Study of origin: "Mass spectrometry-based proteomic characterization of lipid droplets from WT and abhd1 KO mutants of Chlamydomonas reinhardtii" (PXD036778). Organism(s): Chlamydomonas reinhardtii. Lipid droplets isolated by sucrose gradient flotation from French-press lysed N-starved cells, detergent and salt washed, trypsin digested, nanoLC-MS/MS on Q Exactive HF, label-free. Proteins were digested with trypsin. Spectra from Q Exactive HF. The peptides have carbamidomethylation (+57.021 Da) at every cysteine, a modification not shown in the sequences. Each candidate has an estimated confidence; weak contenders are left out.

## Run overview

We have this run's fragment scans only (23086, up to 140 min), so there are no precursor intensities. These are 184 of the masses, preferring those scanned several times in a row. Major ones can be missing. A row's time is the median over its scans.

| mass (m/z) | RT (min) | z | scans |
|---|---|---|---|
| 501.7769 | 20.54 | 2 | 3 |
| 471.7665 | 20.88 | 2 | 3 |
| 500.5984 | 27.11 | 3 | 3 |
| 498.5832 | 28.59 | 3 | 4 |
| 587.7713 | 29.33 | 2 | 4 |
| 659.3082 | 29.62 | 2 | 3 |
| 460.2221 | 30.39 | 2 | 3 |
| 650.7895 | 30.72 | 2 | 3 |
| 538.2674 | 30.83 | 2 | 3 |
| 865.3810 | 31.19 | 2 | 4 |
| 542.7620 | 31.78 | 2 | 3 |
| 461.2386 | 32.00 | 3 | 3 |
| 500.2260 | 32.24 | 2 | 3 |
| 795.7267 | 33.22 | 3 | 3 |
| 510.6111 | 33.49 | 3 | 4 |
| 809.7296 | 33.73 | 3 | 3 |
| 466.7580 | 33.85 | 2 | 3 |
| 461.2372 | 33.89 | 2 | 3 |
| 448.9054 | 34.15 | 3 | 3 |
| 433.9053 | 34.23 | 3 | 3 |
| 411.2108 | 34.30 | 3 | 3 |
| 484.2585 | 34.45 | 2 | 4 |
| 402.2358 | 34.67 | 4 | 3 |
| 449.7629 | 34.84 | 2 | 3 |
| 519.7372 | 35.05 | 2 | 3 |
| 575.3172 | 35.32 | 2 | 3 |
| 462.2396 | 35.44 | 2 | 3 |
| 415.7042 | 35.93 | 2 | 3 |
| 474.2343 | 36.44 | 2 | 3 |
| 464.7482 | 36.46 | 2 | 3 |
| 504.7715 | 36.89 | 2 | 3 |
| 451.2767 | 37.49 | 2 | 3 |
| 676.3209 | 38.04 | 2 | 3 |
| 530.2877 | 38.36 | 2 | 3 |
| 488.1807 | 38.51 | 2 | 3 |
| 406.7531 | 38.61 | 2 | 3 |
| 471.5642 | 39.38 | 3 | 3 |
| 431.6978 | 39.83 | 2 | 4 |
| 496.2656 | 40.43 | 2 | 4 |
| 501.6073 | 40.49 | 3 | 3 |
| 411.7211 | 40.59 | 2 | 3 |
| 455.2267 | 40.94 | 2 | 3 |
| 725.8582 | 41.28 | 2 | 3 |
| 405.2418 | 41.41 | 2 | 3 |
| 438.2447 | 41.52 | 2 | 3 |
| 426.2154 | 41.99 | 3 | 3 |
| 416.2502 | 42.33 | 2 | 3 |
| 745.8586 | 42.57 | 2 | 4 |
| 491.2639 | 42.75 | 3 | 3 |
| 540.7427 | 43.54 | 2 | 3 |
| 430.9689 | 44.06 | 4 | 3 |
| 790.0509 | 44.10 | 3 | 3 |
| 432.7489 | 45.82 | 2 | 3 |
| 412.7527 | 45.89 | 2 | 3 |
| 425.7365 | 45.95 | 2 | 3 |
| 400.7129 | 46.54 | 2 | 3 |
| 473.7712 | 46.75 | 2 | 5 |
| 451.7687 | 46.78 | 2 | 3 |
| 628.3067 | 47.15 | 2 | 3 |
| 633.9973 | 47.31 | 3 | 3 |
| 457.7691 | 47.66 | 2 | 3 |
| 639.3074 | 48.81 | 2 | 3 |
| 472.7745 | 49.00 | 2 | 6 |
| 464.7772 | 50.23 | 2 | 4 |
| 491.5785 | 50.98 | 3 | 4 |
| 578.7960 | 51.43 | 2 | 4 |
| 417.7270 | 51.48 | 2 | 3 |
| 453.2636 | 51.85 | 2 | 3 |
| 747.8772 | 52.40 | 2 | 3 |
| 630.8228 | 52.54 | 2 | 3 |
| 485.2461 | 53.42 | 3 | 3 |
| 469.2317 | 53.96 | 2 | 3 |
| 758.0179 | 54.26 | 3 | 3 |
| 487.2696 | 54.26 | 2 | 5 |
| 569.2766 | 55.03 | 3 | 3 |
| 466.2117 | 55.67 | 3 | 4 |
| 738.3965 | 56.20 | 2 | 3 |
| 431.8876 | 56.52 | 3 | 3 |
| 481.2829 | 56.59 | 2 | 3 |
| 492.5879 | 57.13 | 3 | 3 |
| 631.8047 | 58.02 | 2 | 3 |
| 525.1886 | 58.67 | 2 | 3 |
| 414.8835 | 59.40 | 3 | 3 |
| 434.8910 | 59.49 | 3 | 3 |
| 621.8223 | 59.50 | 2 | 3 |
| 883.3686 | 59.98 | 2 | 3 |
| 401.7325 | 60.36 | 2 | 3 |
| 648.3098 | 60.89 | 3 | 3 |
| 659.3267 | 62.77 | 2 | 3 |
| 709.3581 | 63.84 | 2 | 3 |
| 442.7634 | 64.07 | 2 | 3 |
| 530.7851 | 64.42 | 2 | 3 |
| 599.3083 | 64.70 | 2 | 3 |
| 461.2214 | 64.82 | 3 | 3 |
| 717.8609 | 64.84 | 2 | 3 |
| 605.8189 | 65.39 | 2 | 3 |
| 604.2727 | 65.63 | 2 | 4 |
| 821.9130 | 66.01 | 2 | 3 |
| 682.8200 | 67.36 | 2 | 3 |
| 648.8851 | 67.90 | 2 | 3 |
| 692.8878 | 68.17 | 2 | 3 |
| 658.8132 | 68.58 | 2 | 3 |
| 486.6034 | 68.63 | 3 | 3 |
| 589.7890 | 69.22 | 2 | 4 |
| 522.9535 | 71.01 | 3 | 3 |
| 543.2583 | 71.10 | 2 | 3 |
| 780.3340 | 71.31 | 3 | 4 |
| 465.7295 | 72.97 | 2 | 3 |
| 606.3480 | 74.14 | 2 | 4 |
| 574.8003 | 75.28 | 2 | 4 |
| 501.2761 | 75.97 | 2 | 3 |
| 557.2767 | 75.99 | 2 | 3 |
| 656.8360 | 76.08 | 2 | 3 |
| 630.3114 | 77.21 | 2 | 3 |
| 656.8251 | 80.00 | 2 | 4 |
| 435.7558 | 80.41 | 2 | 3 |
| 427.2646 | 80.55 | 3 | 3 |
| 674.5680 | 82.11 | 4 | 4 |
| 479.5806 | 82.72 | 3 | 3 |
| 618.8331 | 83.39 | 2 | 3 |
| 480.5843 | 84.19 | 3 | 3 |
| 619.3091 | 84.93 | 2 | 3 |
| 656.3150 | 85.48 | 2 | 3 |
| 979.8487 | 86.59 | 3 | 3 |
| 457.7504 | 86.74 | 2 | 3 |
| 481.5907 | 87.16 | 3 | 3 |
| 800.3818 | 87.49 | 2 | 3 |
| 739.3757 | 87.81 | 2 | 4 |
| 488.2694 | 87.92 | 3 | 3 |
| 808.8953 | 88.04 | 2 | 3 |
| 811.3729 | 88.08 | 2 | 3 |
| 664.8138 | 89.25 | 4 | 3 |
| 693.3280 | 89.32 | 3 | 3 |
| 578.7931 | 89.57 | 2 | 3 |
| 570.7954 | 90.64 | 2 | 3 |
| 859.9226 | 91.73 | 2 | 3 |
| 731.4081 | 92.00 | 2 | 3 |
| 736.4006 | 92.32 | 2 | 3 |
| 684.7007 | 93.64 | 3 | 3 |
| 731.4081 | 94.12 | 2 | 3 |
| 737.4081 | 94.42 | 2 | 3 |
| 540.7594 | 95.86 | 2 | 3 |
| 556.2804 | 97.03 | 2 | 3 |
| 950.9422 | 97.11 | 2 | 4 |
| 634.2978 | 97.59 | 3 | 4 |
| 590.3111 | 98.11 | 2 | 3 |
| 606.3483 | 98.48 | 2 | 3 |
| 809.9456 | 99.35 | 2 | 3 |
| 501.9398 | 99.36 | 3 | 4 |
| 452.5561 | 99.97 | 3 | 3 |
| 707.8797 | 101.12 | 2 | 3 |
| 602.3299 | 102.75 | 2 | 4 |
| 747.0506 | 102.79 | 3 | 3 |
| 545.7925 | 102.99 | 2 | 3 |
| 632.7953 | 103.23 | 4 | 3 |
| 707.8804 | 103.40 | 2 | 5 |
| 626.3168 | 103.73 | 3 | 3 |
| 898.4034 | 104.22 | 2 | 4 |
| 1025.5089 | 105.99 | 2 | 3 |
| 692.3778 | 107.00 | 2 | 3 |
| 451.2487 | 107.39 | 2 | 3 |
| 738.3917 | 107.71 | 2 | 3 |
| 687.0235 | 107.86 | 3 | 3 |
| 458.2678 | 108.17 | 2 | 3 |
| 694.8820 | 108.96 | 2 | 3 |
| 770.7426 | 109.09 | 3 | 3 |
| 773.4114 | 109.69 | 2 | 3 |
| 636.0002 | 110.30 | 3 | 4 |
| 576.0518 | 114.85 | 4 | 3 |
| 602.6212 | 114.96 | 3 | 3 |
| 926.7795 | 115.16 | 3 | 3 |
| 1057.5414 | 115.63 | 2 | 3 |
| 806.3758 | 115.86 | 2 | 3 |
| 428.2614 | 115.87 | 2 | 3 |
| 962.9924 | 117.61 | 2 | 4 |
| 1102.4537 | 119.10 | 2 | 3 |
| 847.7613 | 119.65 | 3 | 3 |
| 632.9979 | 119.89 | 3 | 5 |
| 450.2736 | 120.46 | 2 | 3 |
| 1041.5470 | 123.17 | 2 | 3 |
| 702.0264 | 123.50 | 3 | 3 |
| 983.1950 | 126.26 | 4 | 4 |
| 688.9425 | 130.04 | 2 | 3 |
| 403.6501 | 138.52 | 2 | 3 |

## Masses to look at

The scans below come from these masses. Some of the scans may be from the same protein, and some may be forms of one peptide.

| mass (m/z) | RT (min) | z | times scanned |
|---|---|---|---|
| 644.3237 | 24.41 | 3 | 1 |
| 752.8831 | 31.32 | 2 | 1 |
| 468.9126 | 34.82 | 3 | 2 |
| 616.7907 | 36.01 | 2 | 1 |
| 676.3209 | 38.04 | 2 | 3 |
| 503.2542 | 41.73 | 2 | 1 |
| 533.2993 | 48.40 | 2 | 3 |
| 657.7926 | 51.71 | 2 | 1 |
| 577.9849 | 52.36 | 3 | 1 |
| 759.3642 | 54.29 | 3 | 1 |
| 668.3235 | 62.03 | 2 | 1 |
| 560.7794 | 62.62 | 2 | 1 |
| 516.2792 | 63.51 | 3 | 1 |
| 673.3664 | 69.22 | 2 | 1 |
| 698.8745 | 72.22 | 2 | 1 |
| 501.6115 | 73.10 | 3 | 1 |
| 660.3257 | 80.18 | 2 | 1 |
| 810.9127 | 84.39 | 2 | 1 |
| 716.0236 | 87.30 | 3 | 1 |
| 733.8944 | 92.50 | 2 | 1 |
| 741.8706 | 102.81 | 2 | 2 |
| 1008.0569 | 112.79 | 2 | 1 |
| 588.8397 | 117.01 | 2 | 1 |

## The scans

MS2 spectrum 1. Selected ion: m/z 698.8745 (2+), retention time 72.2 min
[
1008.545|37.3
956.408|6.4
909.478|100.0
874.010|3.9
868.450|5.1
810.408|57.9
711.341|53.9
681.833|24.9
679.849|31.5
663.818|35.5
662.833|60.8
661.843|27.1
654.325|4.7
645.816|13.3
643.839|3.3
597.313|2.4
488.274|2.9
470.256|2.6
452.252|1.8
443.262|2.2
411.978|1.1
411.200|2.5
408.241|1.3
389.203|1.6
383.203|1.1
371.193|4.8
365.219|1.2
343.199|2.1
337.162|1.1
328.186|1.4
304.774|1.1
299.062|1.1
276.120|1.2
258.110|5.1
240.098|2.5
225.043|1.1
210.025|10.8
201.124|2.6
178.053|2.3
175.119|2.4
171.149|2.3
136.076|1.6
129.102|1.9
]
Potential peptides: {"TSSLVVVGSYTAGR": "almost certain, 99%"}
Protein: Reticulon-like protein (CHLRE_06g308950v5, A0A2K3DRI8)
Ion assignments: 175.119 y1; 654.325 y6; 711.341 y7; 810.408 y8; 909.478 y9; 1008.545 y10; 276.120 b3; 389.203 b4; 488.274 b5; 258.110 b3-H2O; 371.193 b4-H2O; 470.256 b5-H2O; 201.124 internal-SL; 343.199 internal-VVGS; 136.076 Imm-Y

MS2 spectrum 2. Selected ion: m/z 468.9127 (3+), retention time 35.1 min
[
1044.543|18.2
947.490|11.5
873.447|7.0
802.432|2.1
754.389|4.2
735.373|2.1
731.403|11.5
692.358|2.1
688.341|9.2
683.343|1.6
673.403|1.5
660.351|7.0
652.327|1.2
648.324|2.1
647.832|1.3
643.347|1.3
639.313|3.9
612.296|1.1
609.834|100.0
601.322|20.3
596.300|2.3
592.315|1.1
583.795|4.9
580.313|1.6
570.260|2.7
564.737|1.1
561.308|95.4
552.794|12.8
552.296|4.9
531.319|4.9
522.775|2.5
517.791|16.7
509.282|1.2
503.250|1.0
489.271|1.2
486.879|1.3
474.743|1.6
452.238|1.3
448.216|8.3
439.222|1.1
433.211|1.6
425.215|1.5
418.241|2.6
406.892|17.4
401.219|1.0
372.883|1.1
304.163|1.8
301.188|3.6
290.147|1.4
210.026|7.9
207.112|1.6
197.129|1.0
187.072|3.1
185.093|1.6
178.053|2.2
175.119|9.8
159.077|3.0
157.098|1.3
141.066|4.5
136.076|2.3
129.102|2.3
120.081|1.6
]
Potential peptides: {"ADPSFRAELKDR": "almost certain, 99%"}
Protein: cytochrome-c oxidase (cox2b, Q9AU02)
Ion assignments: 175.119 y1; 290.147 y2; 418.241 y3; 731.403 y6; 517.791 y8²⁺; 561.308 y9²⁺; 609.834 y10²⁺; 406.892 y10³⁺; 187.072 b2; 401.219 y3-NH3; 643.347 y5-NH3; 509.282 y8-NH3²⁺; 552.794 y9-NH3²⁺; 601.322 y10-NH3²⁺; 159.077 a2; 157.098 internal-PS-CO; 185.093 internal-PS; 688.341 internal-PSFRAE; 120.081 Imm-F

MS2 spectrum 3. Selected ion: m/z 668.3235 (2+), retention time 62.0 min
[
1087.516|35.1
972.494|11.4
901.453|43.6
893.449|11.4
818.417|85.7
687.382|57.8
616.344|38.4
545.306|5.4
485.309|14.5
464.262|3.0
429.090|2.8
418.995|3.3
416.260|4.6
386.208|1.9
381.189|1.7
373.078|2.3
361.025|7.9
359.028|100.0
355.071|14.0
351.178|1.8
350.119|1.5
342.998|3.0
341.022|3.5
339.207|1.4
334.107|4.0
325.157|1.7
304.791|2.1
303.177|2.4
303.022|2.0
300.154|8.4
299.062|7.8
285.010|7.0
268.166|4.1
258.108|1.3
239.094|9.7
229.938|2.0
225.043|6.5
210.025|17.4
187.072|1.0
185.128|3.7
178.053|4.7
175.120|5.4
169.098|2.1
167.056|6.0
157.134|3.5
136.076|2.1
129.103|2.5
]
Potential peptides: {"LADAM(+15.99)MAAELQR": "almost certain, 99%"}
Protein: Uncharacterized protein (CHLRE_08g375350v5, A0A2K3DHN3)
Ion assignments: 175.120 y1; 303.177 y2; 416.260 y3; 545.306 y4; 616.344 y5; 687.382 y6; 818.417 y7; 185.128 b2; 300.154 b3; 901.453 y8-CH4SO; 972.494 y9-CH4SO; 1087.516 y10-CH4SO; 157.134 a2; 258.108 internal-ADA; 334.107 internal-DAM(+15.99); 350.119 internal-AM(+15.99)M

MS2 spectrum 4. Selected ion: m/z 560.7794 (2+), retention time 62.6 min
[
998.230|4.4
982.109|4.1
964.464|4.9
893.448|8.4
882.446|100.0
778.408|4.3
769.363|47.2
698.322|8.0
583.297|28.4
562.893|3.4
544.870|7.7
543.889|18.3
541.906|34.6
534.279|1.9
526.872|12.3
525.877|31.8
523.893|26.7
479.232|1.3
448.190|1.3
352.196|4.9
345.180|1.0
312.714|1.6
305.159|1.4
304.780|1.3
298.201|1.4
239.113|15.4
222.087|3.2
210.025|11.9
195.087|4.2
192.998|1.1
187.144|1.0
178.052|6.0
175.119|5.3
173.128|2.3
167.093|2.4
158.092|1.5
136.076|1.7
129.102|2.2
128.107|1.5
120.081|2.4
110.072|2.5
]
Potential peptides: {"THLADNFFR": "almost certain, 99%"}
Protein: Uncharacterized protein (CHLRE_08g375350v5, A0A2K3DHN3)
Ion assignments: 175.119 y1; 583.297 y4; 698.322 y5; 769.363 y6; 882.446 y7; 239.113 b2; 352.196 b3; 158.092 y1-NH3; 305.159 y2-NH3; 110.072 Imm-H; 120.081 Imm-F

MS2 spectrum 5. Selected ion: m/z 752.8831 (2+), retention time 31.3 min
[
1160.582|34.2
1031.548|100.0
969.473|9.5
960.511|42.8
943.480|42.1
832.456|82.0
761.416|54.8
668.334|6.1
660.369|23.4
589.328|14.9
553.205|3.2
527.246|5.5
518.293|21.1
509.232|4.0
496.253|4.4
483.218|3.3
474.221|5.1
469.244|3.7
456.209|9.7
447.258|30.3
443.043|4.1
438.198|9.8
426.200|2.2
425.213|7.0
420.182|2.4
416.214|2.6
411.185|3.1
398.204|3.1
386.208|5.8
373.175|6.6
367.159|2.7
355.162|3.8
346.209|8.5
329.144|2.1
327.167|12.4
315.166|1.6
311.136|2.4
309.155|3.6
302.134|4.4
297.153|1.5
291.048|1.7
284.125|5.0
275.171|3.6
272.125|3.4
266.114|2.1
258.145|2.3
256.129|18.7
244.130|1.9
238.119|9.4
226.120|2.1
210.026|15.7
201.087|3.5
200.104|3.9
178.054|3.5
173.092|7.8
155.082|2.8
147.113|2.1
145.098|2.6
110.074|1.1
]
Potential peptides: {"ATTAEAQATAAATAQK": "almost certain, 99%"}
Protein: Uncharacterized protein (CHLRE_17g707900v5, A8IR98)
Ion assignments: 147.113 y1; 275.171 y2; 346.209 y3; 447.258 y4; 518.293 y5; 589.328 y6; 660.369 y7; 761.416 y8; 832.456 y9; 960.511 y10; 1031.548 y11; 1160.582 y12; 173.092 b2; 474.221 b5; 258.145 y2-NH3; 943.480 y10-NH3; 155.082 b2-H2O; 256.129 b3-H2O; 327.167 b4-H2O; 456.209 b5-H2O; 527.246 b6-H2O; 969.473 b11-H2O; 145.098 a2; 200.104 internal-AQ; 201.087 internal-AE; 226.120 internal-ATA-H2O; 244.130 internal-ATA; 272.125 internal-AEA; 284.125 internal-TAE-H2O; 302.134 internal-TAE; 311.136 internal-EAQ-H2O; 315.166 internal-ATAA; 329.144 internal-EAQ; 373.175 internal-TAEA

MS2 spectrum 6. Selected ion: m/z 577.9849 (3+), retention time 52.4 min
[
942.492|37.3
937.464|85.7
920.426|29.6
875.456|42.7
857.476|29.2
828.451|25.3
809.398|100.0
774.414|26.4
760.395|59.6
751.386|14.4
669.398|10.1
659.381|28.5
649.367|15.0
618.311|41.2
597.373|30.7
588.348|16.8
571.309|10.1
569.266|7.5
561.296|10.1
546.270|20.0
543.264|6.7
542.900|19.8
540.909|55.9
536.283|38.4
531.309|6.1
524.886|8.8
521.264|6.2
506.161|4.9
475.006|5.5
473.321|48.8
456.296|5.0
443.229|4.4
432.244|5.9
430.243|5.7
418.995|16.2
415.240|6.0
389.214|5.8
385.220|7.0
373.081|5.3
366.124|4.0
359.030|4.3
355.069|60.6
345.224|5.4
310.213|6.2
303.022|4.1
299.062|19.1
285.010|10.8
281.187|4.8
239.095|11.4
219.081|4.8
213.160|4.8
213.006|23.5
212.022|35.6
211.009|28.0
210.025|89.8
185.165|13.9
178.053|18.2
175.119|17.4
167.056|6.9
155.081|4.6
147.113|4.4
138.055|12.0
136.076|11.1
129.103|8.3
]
Potential peptides: {"LVVREPYTDADLRGK": "almost certain, 99%"}
Protein: Uncharacterized protein (CHLRE_08g375350v5, A0A2K3DHN3)
Ion assignments: 147.113 y1; 473.321 y4; 588.348 y5; 659.381 y6; 774.414 y7; 875.456 y8; 760.395 y13²⁺; 213.160 b2; 597.373 b5; 129.103 y1-H2O; 456.296 y4-NH3; 751.386 y13-H2O²⁺; 185.165 a2; 385.220 internal-VRE; 546.270 internal-REPY; 136.076 Imm-Y

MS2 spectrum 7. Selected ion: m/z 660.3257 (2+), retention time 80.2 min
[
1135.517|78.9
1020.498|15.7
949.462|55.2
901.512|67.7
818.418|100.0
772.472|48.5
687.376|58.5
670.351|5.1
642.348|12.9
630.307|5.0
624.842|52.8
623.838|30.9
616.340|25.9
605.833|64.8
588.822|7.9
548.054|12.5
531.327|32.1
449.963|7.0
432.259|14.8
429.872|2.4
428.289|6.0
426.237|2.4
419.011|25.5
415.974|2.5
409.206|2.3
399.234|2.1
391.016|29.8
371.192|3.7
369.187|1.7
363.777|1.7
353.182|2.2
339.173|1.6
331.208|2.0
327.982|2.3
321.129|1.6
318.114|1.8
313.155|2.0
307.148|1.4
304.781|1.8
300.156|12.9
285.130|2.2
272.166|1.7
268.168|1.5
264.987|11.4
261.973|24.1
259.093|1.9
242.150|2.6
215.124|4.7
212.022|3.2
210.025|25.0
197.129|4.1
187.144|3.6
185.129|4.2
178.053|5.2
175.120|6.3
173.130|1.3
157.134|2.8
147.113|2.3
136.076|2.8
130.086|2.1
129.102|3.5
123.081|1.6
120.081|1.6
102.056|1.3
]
Relative to scan 3, the neutral mass is about 16.00 Da lighter. The peaks in common include that scan's b2, b3, y1, y5, y6 and y7.
Potential peptides: {"LADAMMAAELQR": "almost certain, 99%"}
Protein: Uncharacterized protein (CHLRE_08g375350v5, A0A2K3DHN3)
Ion assignments: 175.120 y1; 616.340 y5; 687.376 y6; 818.418 y7; 949.462 y8; 1020.498 y9; 1135.517 y10; 185.129 b2; 300.156 b3; 371.192 b4; 399.234 y3-NH3; 670.351 y6-NH3; 353.182 b4-H2O; 157.134 a2; 242.150 internal-LQ; 318.114 internal-DAM; 102.056 Imm-E

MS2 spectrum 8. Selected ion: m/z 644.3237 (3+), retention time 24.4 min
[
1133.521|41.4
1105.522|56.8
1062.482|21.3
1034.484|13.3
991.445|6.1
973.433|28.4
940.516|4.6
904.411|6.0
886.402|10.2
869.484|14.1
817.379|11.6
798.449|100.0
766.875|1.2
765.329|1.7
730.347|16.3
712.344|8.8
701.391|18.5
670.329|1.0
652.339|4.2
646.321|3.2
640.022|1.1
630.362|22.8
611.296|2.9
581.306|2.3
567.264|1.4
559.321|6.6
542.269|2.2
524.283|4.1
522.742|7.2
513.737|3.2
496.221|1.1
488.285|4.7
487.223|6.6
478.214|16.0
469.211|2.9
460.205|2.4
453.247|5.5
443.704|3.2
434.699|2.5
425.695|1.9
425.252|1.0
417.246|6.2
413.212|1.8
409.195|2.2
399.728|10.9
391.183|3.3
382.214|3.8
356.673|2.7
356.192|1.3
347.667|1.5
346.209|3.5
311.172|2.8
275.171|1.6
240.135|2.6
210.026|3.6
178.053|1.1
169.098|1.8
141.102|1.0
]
Potential peptides: {"RPGGSSSTSSSAAPAAAAAAGAK": "almost certain, 99%"}
Protein: Uncharacterized protein (CHLRE_09g390282v5, A0A2K3DE33)
Ion assignments: 275.171 y3; 346.209 y4; 417.246 y5; 488.285 y6; 559.321 y7; 630.362 y8; 701.391 y9; 798.449 y10; 399.728 y10²⁺; 869.484 y11; 940.516 y12; 542.269 b6; 730.347 b8; 817.379 b9; 409.195 b9²⁺; 904.411 b10; 991.445 b11; 496.221 b11²⁺; 1062.482 b12; 1133.521 b13; 567.264 b13²⁺; 611.296 b7-H2O; 712.344 b8-H2O; 356.673 b8-H2O²⁺; 886.402 b10-H2O; 443.704 b10-H2O²⁺; 973.433 b11-H2O; 487.223 b11-H2O²⁺; 522.742 b12-H2O²⁺; 1034.484 a12; 1105.522 a13; 141.102 internal-AP-CO; 169.098 internal-AP; 240.135 internal-AAP; 311.172 internal-AAPA; 453.247 internal-PAAAAA

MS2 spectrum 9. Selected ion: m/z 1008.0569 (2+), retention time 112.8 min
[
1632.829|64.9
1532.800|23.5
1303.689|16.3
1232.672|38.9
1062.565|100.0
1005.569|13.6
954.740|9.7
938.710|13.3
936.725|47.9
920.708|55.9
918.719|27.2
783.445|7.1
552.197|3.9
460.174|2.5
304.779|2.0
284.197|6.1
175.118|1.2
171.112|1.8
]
Potential peptides: {"VAIVTGGNAGIGFATAQQLAR": "highly likely, 90%"}
Protein: Uncharacterized protein (CHLRE_08g375350v5, A0A2K3DHN3)
Ion assignments: 175.118 y1; 1062.565 y10; 1232.672 y12; 1303.689 y13; 1632.829 y17; 171.112 b2; 284.197 b3; 783.445 b9

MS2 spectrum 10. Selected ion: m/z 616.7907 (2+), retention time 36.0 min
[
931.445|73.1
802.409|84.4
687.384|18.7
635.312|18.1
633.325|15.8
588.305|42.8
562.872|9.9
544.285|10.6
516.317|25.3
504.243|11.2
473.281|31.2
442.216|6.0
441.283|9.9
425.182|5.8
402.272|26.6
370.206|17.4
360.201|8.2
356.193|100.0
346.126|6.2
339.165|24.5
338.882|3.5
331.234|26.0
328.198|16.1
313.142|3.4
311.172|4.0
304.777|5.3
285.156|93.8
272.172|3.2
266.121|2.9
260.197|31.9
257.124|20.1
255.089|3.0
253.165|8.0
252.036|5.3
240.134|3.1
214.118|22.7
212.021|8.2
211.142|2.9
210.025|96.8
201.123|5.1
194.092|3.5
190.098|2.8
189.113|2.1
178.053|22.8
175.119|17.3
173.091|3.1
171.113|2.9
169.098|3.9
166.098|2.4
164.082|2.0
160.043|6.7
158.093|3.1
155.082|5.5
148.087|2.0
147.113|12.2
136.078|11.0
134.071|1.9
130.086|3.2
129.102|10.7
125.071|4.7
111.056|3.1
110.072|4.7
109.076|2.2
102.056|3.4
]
Potential peptides: {"EATEDVDLGAGR": "almost certain, 99%"}
Protein: Cytochrome P450, CYP711 clan (CHLRE_09g397105v5, A0A2K3DEP9)
Ion assignments: 175.119 y1; 360.201 y4; 473.281 y5; 588.305 y6; 687.384 y7; 802.409 y8; 931.445 y9; 158.093 y1-NH3; 102.056 a1; 173.091 a2; 346.126 internal-TED

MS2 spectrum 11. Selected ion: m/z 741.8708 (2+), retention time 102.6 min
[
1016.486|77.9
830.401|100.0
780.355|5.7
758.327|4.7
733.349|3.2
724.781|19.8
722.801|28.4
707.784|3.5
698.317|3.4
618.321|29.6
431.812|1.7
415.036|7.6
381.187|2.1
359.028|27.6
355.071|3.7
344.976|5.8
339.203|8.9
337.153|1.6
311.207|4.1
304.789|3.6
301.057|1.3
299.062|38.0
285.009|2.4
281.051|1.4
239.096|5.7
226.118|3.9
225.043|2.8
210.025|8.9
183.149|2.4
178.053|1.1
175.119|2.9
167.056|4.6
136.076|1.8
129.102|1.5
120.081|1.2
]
Potential peptides: {"AGPLQWPDLNSER": "almost certain, 99%"}
Protein: Uncharacterized protein (CHLRE_08g375350v5, A0A2K3DHN3)
Ion assignments: 175.119 y1; 618.321 y5; 733.349 y6; 830.401 y7; 1016.486 y8; 226.118 b3; 339.203 b4; 311.207 a4

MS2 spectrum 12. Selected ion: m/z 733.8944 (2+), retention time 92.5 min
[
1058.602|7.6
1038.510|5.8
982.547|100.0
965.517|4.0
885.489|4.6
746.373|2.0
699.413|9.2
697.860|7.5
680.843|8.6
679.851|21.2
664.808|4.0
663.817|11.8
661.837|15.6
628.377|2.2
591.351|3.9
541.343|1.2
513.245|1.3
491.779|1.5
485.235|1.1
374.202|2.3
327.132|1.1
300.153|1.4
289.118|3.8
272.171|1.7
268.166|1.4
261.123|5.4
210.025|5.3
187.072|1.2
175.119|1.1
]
Potential peptides: {"LGEGQPWASAVVPR": "almost certain, 99%"}
Protein: Uncharacterized protein (CHLRE_11g469800v5, A0A2K3D890)
Ion assignments: 175.119 y1; 272.171 y2; 541.343 y5; 628.377 y6; 699.413 y7; 885.489 y8; 982.547 y9; 491.779 y9²⁺; 300.153 b3; 485.235 b5; 965.517 y9-NH3; 187.072 internal-GE; 513.245 internal-PWASA

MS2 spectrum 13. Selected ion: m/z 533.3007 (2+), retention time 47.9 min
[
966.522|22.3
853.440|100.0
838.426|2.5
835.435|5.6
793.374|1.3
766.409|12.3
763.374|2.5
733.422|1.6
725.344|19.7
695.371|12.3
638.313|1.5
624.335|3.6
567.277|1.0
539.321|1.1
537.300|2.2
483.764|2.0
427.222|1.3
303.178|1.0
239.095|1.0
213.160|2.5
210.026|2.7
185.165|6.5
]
Potential peptides: {"VISGNYITAK": "more likely than not, 75%"}
Protein: amino-acid N-acetyltransferase (CHLRE_02g144800v5, A8J0U5), if the peptide is right
Ion assignments: 766.409 y7; 853.440 y8; 427.222 y8²⁺; 966.522 y9; 483.764 y9²⁺; 213.160 b2; 835.435 y8-H2O; 185.165 a2

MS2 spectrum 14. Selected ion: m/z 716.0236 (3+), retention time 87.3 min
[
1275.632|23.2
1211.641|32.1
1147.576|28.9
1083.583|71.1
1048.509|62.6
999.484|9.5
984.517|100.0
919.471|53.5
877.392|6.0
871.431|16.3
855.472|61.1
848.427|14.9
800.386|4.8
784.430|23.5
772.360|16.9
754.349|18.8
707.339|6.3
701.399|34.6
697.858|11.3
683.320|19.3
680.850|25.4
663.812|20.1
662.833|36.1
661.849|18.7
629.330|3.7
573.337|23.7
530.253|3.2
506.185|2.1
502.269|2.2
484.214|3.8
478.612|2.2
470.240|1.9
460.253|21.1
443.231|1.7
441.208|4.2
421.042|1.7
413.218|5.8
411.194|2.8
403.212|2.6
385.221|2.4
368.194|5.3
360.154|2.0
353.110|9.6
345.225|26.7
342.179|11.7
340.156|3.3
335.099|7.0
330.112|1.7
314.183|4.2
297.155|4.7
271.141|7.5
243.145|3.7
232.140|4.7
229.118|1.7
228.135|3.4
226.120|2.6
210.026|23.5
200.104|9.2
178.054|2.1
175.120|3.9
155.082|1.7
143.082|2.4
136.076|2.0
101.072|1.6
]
Potential peptides: {"AAGAAAGSGSAVQVEAM(+15.99)QLDLGR": "almost certain, 99%"}
Protein: Uncharacterized protein (CHLRE_08g375350v5, A0A2K3DHN3)
Ion assignments: 175.120 y1; 232.140 y2; 345.225 y3; 460.253 y4; 573.337 y5; 701.399 y6; 848.427 y7; 919.471 y8; 1048.509 y9; 1147.576 y10; 1275.632 y11; 143.082 b2; 200.104 b3; 271.141 b4; 342.179 b5; 413.218 b6; 470.240 b7; 772.360 b11; 871.431 b12; 999.484 b13; 443.231 y4-NH3; 784.430 y7-CH4SO; 855.472 y8-CH4SO; 984.517 y9-CH4SO; 1083.583 y10-CH4SO; 1211.641 y11-CH4SO; 683.320 b10-H2O; 754.349 b11-H2O; 243.145 a4; 314.183 a5; 385.221 a6; 228.135 internal-VQ; 229.118 internal-VE; 101.072 Imm-Q

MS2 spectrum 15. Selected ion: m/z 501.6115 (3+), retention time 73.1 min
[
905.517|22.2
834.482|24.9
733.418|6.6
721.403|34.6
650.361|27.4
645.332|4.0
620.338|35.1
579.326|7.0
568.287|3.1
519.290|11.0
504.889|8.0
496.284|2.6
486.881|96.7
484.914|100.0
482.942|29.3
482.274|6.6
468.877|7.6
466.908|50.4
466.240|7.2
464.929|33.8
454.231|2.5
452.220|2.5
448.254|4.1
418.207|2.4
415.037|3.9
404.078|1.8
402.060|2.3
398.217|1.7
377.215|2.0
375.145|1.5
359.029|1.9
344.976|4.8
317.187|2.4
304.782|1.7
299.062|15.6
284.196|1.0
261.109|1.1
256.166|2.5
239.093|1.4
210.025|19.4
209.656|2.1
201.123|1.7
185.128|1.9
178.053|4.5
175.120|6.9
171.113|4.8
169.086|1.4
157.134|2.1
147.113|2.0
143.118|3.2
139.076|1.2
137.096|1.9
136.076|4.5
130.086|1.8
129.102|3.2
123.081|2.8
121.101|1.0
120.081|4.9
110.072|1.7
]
Potential peptides: {"VAELTQQLTAATTR": "highly likely, 90%"}
Protein: Uncharacterized protein (CHLRE_17g707900v5, A8IR98)
Ion assignments: 175.120 y1; 377.215 y3; 448.254 y4; 519.290 y5; 620.338 y6; 733.418 y7; 171.113 b2; 496.284 b5-H2O; 143.118 a2

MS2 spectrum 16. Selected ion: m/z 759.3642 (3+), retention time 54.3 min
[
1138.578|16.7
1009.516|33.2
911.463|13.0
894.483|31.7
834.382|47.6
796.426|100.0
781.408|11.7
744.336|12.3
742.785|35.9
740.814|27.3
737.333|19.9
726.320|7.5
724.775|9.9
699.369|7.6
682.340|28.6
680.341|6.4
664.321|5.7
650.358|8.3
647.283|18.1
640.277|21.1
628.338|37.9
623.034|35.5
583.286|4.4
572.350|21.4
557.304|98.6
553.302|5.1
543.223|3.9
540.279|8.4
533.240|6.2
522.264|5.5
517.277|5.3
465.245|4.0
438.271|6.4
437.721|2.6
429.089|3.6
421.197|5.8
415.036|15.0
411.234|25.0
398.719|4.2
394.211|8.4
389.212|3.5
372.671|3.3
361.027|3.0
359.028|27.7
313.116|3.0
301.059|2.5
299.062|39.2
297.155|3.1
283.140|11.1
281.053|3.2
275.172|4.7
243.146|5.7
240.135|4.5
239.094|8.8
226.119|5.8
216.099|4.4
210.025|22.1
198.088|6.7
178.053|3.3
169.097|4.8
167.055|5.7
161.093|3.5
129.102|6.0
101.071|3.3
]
Potential peptides: {"GSAVAM(+15.99)GGPPPPQAMDPAAPANKQ": "highly likely, 90%"}
Protein: Detergent resistant membrane protein-2 (Q1ALD6)
Ion assignments: 275.172 y2; 389.212 y3; 557.304 y5; 628.338 y6; 699.369 y7; 796.426 y8; 398.719 y8²⁺; 911.463 y9; 216.099 b3; 533.240 b6; 647.283 b8; 744.336 b9; 540.279 y5-NH3; 682.340 y7-NH3; 198.088 b3-H2O; 297.155 b4-H2O; 583.286 b8-CH4SO; 680.341 b9-CH4SO; 726.320 b9-H2O; 240.135 internal-PAA; 283.140 internal-PAN; 394.211 internal-PPQA; 411.234 internal-PANK; 517.277 internal-PPPPQ; 522.264 internal-PAAPAN; 543.223 internal-PQAMD; 640.277 internal-PPQAMD; 101.071 Imm-Q
Probably mixed in: TSQNSELNNM(+15.99)QDLVEDYKK (3+), giving 438.271 y3; 553.302 y4; 781.408 y6; 1009.516 y8

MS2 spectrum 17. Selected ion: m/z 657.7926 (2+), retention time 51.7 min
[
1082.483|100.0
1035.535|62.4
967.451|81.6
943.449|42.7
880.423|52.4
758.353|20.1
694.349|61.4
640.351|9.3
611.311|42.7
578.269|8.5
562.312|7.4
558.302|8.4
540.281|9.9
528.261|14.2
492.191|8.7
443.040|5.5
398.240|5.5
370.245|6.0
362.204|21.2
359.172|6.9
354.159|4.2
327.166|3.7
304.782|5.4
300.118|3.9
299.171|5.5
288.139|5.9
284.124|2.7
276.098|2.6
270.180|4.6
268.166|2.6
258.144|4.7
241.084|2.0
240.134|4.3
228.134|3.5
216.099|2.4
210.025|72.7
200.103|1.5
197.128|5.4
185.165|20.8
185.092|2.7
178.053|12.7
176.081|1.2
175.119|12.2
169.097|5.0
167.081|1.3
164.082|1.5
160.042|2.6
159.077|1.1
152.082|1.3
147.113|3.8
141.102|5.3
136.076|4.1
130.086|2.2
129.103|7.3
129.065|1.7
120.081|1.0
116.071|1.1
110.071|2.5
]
Potential peptides: {"APDSWM(+15.99)ATYTR": "highly likely, 90%"}
Protein: 3-ketoacyl-CoA synthase (CHLRE_17g722150v5, A0A2K3CQF4)
Ion assignments: 175.119 y1; 540.281 y4; 611.311 y5; 758.353 y6; 169.097 b2; 284.124 b3; 694.349 y6-CH4SO; 1082.483 y9-CH4SO; 141.102 a2; 136.076 Imm-Y

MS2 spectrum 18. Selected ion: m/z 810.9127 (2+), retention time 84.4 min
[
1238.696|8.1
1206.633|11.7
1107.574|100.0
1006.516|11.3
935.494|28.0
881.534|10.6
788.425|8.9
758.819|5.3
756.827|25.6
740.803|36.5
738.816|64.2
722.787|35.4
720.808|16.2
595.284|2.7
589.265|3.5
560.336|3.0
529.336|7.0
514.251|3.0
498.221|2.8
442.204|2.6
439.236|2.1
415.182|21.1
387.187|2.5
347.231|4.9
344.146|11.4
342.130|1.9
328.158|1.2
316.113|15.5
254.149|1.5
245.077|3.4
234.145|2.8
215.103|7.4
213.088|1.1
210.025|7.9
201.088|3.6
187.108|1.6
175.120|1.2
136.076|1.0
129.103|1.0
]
Potential peptides: {"VDEAVTAFNNNVLSK": "almost certain, 99%"}
Protein: Reticulon-like protein (CHLRE_06g308950v5, A0A2K3DRI8)
Ion assignments: 234.145 y2; 347.231 y3; 560.336 y5; 788.425 y7; 935.494 y8; 1006.516 y9; 1107.574 y10; 1206.633 y11; 215.103 b2; 344.146 b3; 415.182 b4; 514.251 b5; 129.103 y1-H2O; 187.108 a2; 387.187 a4; 201.088 internal-EA; 245.077 internal-DE; 316.113 internal-DEA; 442.204 internal-NNNV

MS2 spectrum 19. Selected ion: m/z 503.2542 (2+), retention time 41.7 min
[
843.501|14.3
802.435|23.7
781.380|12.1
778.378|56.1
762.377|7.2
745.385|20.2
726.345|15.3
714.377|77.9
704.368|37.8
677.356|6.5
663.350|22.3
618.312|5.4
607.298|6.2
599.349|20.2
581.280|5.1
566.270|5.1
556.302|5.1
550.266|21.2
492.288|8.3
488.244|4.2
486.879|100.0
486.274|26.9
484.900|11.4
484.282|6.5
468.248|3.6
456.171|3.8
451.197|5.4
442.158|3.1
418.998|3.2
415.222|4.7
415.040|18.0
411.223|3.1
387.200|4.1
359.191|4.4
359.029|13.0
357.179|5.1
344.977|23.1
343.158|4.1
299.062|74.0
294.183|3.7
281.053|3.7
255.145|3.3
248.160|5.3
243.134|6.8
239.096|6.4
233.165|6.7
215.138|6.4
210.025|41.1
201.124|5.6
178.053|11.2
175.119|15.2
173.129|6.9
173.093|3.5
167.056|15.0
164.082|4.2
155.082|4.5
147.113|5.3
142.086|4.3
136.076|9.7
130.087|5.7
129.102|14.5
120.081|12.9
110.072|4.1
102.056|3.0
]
Potential peptides: {"AGVDLVM(+15.99)ER": "highly likely, 90%"}
Protein: DnaJ-like protein (CHLRE_17g701500v5, A0A2K3CNY6)
Ion assignments: 175.119 y1; 451.197 y3; 550.266 y4; 663.350 y5; 778.378 y6; 343.158 b4; 387.200 y3-CH4SO; 599.349 y5-CH4SO; 714.377 y6-CH4SO; 102.056 Imm-E

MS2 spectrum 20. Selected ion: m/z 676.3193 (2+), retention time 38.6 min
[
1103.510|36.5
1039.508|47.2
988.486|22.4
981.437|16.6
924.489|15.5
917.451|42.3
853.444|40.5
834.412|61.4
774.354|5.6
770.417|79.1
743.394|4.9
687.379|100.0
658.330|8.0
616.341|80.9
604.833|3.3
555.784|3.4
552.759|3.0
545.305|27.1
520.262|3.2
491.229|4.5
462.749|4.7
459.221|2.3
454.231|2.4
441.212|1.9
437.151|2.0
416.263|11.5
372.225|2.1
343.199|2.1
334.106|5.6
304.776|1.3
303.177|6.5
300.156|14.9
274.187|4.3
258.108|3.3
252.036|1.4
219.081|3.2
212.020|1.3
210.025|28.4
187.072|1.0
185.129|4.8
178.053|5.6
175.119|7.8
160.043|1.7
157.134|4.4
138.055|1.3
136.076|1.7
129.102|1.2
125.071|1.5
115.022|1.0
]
Compared with scan 3, the neutral mass is about 15.99 Da heavier. Shared peaks include that scan's b2, b3, y1, y2, y3, y4, y5 and y6. Moved by the same mass: scan 3's y7 to 834.412.
Potential peptides: {"LADAM(+15.99)M(+15.99)AAELQR": "almost certain, 99%"}
Protein: Uncharacterized protein (CHLRE_08g375350v5, A0A2K3DHN3)
Ion assignments: 175.119 y1; 303.177 y2; 416.263 y3; 545.305 y4; 616.341 y5; 687.379 y6; 834.412 y7; 491.229 y8²⁺; 185.129 b2; 300.156 b3; 770.417 y7-CH4SO; 917.451 y8-CH4SO; 988.486 y9-CH4SO; 1103.510 y10-CH4SO; 454.231 b5-CH4SO; 157.134 a2; 187.072 internal-AD; 219.081 internal-AM(+15.99); 258.108 internal-ADA; 334.106 internal-DAM(+15.99); 437.151 internal-AM(+15.99)M(+15.99)A

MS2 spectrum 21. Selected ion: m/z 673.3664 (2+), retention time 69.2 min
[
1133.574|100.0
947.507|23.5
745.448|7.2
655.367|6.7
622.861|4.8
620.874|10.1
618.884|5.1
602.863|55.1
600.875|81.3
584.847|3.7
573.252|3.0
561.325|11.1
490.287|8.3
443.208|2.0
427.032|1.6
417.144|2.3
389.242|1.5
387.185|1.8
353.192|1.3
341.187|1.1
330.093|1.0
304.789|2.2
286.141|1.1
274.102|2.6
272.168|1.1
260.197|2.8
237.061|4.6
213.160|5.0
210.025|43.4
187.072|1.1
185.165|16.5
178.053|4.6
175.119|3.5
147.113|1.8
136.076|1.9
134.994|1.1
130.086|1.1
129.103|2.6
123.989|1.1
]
Potential peptides: {"IVGESDALATEIK": "almost certain, 99%"}
Protein: Uncharacterized protein (CHLRE_09g390282v5, A0A2K3DE33)
Ion assignments: 147.113 y1; 260.197 y2; 389.242 y3; 490.287 y4; 561.325 y5; 745.448 y7; 947.507 y9; 1133.574 y11; 213.160 b2; 129.103 y1-H2O; 130.086 y1-NH3; 185.165 a2; 187.072 internal-GE; 274.102 internal-GES; 286.141 internal-VGE

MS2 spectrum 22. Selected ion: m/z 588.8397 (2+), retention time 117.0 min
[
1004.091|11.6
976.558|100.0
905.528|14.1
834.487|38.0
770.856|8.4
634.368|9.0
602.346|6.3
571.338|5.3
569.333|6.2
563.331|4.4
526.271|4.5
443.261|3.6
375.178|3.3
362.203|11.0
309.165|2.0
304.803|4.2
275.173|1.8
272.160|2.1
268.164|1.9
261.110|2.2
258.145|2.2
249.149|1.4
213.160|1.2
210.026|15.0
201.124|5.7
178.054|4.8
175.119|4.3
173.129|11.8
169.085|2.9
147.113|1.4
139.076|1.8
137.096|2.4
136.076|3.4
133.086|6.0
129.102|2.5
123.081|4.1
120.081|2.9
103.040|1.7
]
Potential peptides: {"TVAASLAAGLFR": "almost certain, 99%"}
Protein: Uncharacterized protein (CHLRE_11g467535v5, A8JF47)
Ion assignments: 175.119 y1; 563.331 y5; 634.368 y6; 834.487 y8; 905.528 y9; 976.558 y10; 201.124 b2; 272.160 b3; 173.129 a2; 120.081 Imm-F

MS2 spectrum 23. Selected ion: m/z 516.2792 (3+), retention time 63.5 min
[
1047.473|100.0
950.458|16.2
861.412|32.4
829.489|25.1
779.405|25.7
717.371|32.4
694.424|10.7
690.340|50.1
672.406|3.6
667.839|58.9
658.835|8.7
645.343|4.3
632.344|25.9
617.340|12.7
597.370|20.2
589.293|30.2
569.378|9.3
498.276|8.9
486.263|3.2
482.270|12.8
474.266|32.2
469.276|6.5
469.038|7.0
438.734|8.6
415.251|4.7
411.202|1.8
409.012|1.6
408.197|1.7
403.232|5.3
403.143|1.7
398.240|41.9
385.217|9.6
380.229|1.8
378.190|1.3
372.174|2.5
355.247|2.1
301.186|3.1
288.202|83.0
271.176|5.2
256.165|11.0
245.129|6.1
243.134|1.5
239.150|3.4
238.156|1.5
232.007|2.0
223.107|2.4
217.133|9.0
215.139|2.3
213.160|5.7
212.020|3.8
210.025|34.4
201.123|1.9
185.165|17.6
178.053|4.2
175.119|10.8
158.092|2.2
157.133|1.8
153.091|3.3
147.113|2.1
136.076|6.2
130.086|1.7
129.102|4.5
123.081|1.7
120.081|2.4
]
Compared with scan 6, the neutral mass is about 185.12 Da lighter. Shared peaks include that scan's b2 and b5. Shifted by that mass: that scan's y4 to 288.202 (y2 here), y5 to 403.232 (y3 here), y6 to 474.266 (y4 here), y7 to 589.293 (y5 here), y8 to 690.340 (y6 here).
Potential peptides: {"LVVREPYTDADLR": "almost certain, 99%"}
Protein: Uncharacterized protein (CHLRE_08g375350v5, A0A2K3DHN3)
Ion assignments: 175.119 y1; 288.202 y2; 403.232 y3; 474.266 y4; 589.293 y5; 690.340 y6; 950.458 y8; 667.839 y11²⁺; 717.371 y12²⁺; 213.160 b2; 597.370 b5; 694.424 b6; 158.092 y1-NH3; 271.176 y2-NH3; 385.217 y3-H2O; 658.835 y11-H2O²⁺; 185.165 a2; 569.378 a5; 355.247 internal-VVR; 403.143 internal-TDAD; 482.270 internal-VREP; 136.076 Imm-Y
Probably mixed in: GVPFYAPPGK (2+), giving 147.113 y1; 301.186 y3; 398.240 y4; 469.276 y5; 632.344 y6; 779.405 y7

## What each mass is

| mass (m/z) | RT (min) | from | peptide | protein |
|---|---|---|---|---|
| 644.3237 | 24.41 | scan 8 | RPGGSSSTSSSAAPAAAAAAGAK | Uncharacterized protein (A0A2K3DE33) |
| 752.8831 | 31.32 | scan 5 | ATTAEAQATAAATAQK | Uncharacterized protein (A8IR98) |
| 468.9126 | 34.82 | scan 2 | ADPSFRAELKDR | cox2b |
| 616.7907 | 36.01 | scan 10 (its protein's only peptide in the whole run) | EATEDVDLGAGR | Cytochrome P450, CYP711 clan (A0A2K3DEP9) (rests on one peptide) |
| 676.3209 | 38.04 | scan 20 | LADAM(+15.99)M(+15.99)AAELQR | Uncharacterized protein (A0A2K3DHN3) |
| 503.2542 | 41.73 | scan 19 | AGVDLVM(+15.99)ER | DnaJ-like protein (A0A2K3CNY6) |
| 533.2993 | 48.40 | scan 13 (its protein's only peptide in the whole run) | VISGNYITAK (uncertain) | amino-acid N-acetyltransferase (A8J0U5), if the peptide is right (rests on one peptide) |
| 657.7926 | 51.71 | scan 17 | APDSWM(+15.99)ATYTR | 3-ketoacyl-CoA synthase (A0A2K3CQF4) |
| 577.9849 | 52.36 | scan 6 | LVVREPYTDADLRGK | Uncharacterized protein (A0A2K3DHN3) |
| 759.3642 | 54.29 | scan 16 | GSAVAM(+15.99)GGPPPPQAMDPAAPANKQ | Detergent resistant membrane protein-2 (Q1ALD6) |
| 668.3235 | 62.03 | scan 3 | LADAM(+15.99)MAAELQR | Uncharacterized protein (A0A2K3DHN3) |
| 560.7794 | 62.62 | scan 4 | THLADNFFR | Uncharacterized protein (A0A2K3DHN3) |
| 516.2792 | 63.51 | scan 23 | LVVREPYTDADLR | Uncharacterized protein (A0A2K3DHN3) |
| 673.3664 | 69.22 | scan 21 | IVGESDALATEIK | Uncharacterized protein (A0A2K3DE33) |
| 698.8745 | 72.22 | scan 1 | TSSLVVVGSYTAGR | Reticulon-like protein (A0A2K3DRI8) |
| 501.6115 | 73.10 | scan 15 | VAELTQQLTAATTR | Uncharacterized protein (A8IR98) |
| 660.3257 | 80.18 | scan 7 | LADAMMAAELQR | Uncharacterized protein (A0A2K3DHN3) |
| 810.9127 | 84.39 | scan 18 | VDEAVTAFNNNVLSK | Reticulon-like protein (A0A2K3DRI8) |
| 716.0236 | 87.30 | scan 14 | AAGAAAGSGSAVQVEAM(+15.99)QLDLGR | Uncharacterized protein (A0A2K3DHN3) |
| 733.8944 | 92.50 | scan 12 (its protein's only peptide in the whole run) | LGEGQPWASAVVPR | Uncharacterized protein (A0A2K3D890) (rests on one peptide) |
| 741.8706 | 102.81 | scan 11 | AGPLQWPDLNSER | Uncharacterized protein (A0A2K3DHN3) |
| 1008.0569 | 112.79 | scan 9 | VAIVTGGNAGIGFATAQQLAR | Uncharacterized protein (A0A2K3DHN3) |
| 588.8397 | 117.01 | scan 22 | TVAASLAAGLFR | Uncharacterized protein (A8JF47) |

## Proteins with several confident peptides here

- Scans 1 and 18: 2 peptides of Reticulon-like protein (CHLRE_06g308950v5, A0A2K3DRI8). These scans cover residues 126-139 and 182-196 of its 209 residues.
- Scans 3, 4, 6, 7, 9, 11, 14, 20 and 23: 7 peptides of Uncharacterized protein (CHLRE_08g375350v5, A0A2K3DHN3). These scans cover residues 65-100, 144-166, 271-283, 296-307 and 361-369 of its 462 residues.
- Scans 5 and 15: 2 peptides of Uncharacterized protein (CHLRE_17g707900v5, A8IR98). These scans cover residues 97-126 of its 355 residues.
- Scans 8 and 21: 2 peptides of Uncharacterized protein (CHLRE_09g390282v5, A0A2K3DE33). These scans cover residues 33-45 and 378-400 of its 404 residues.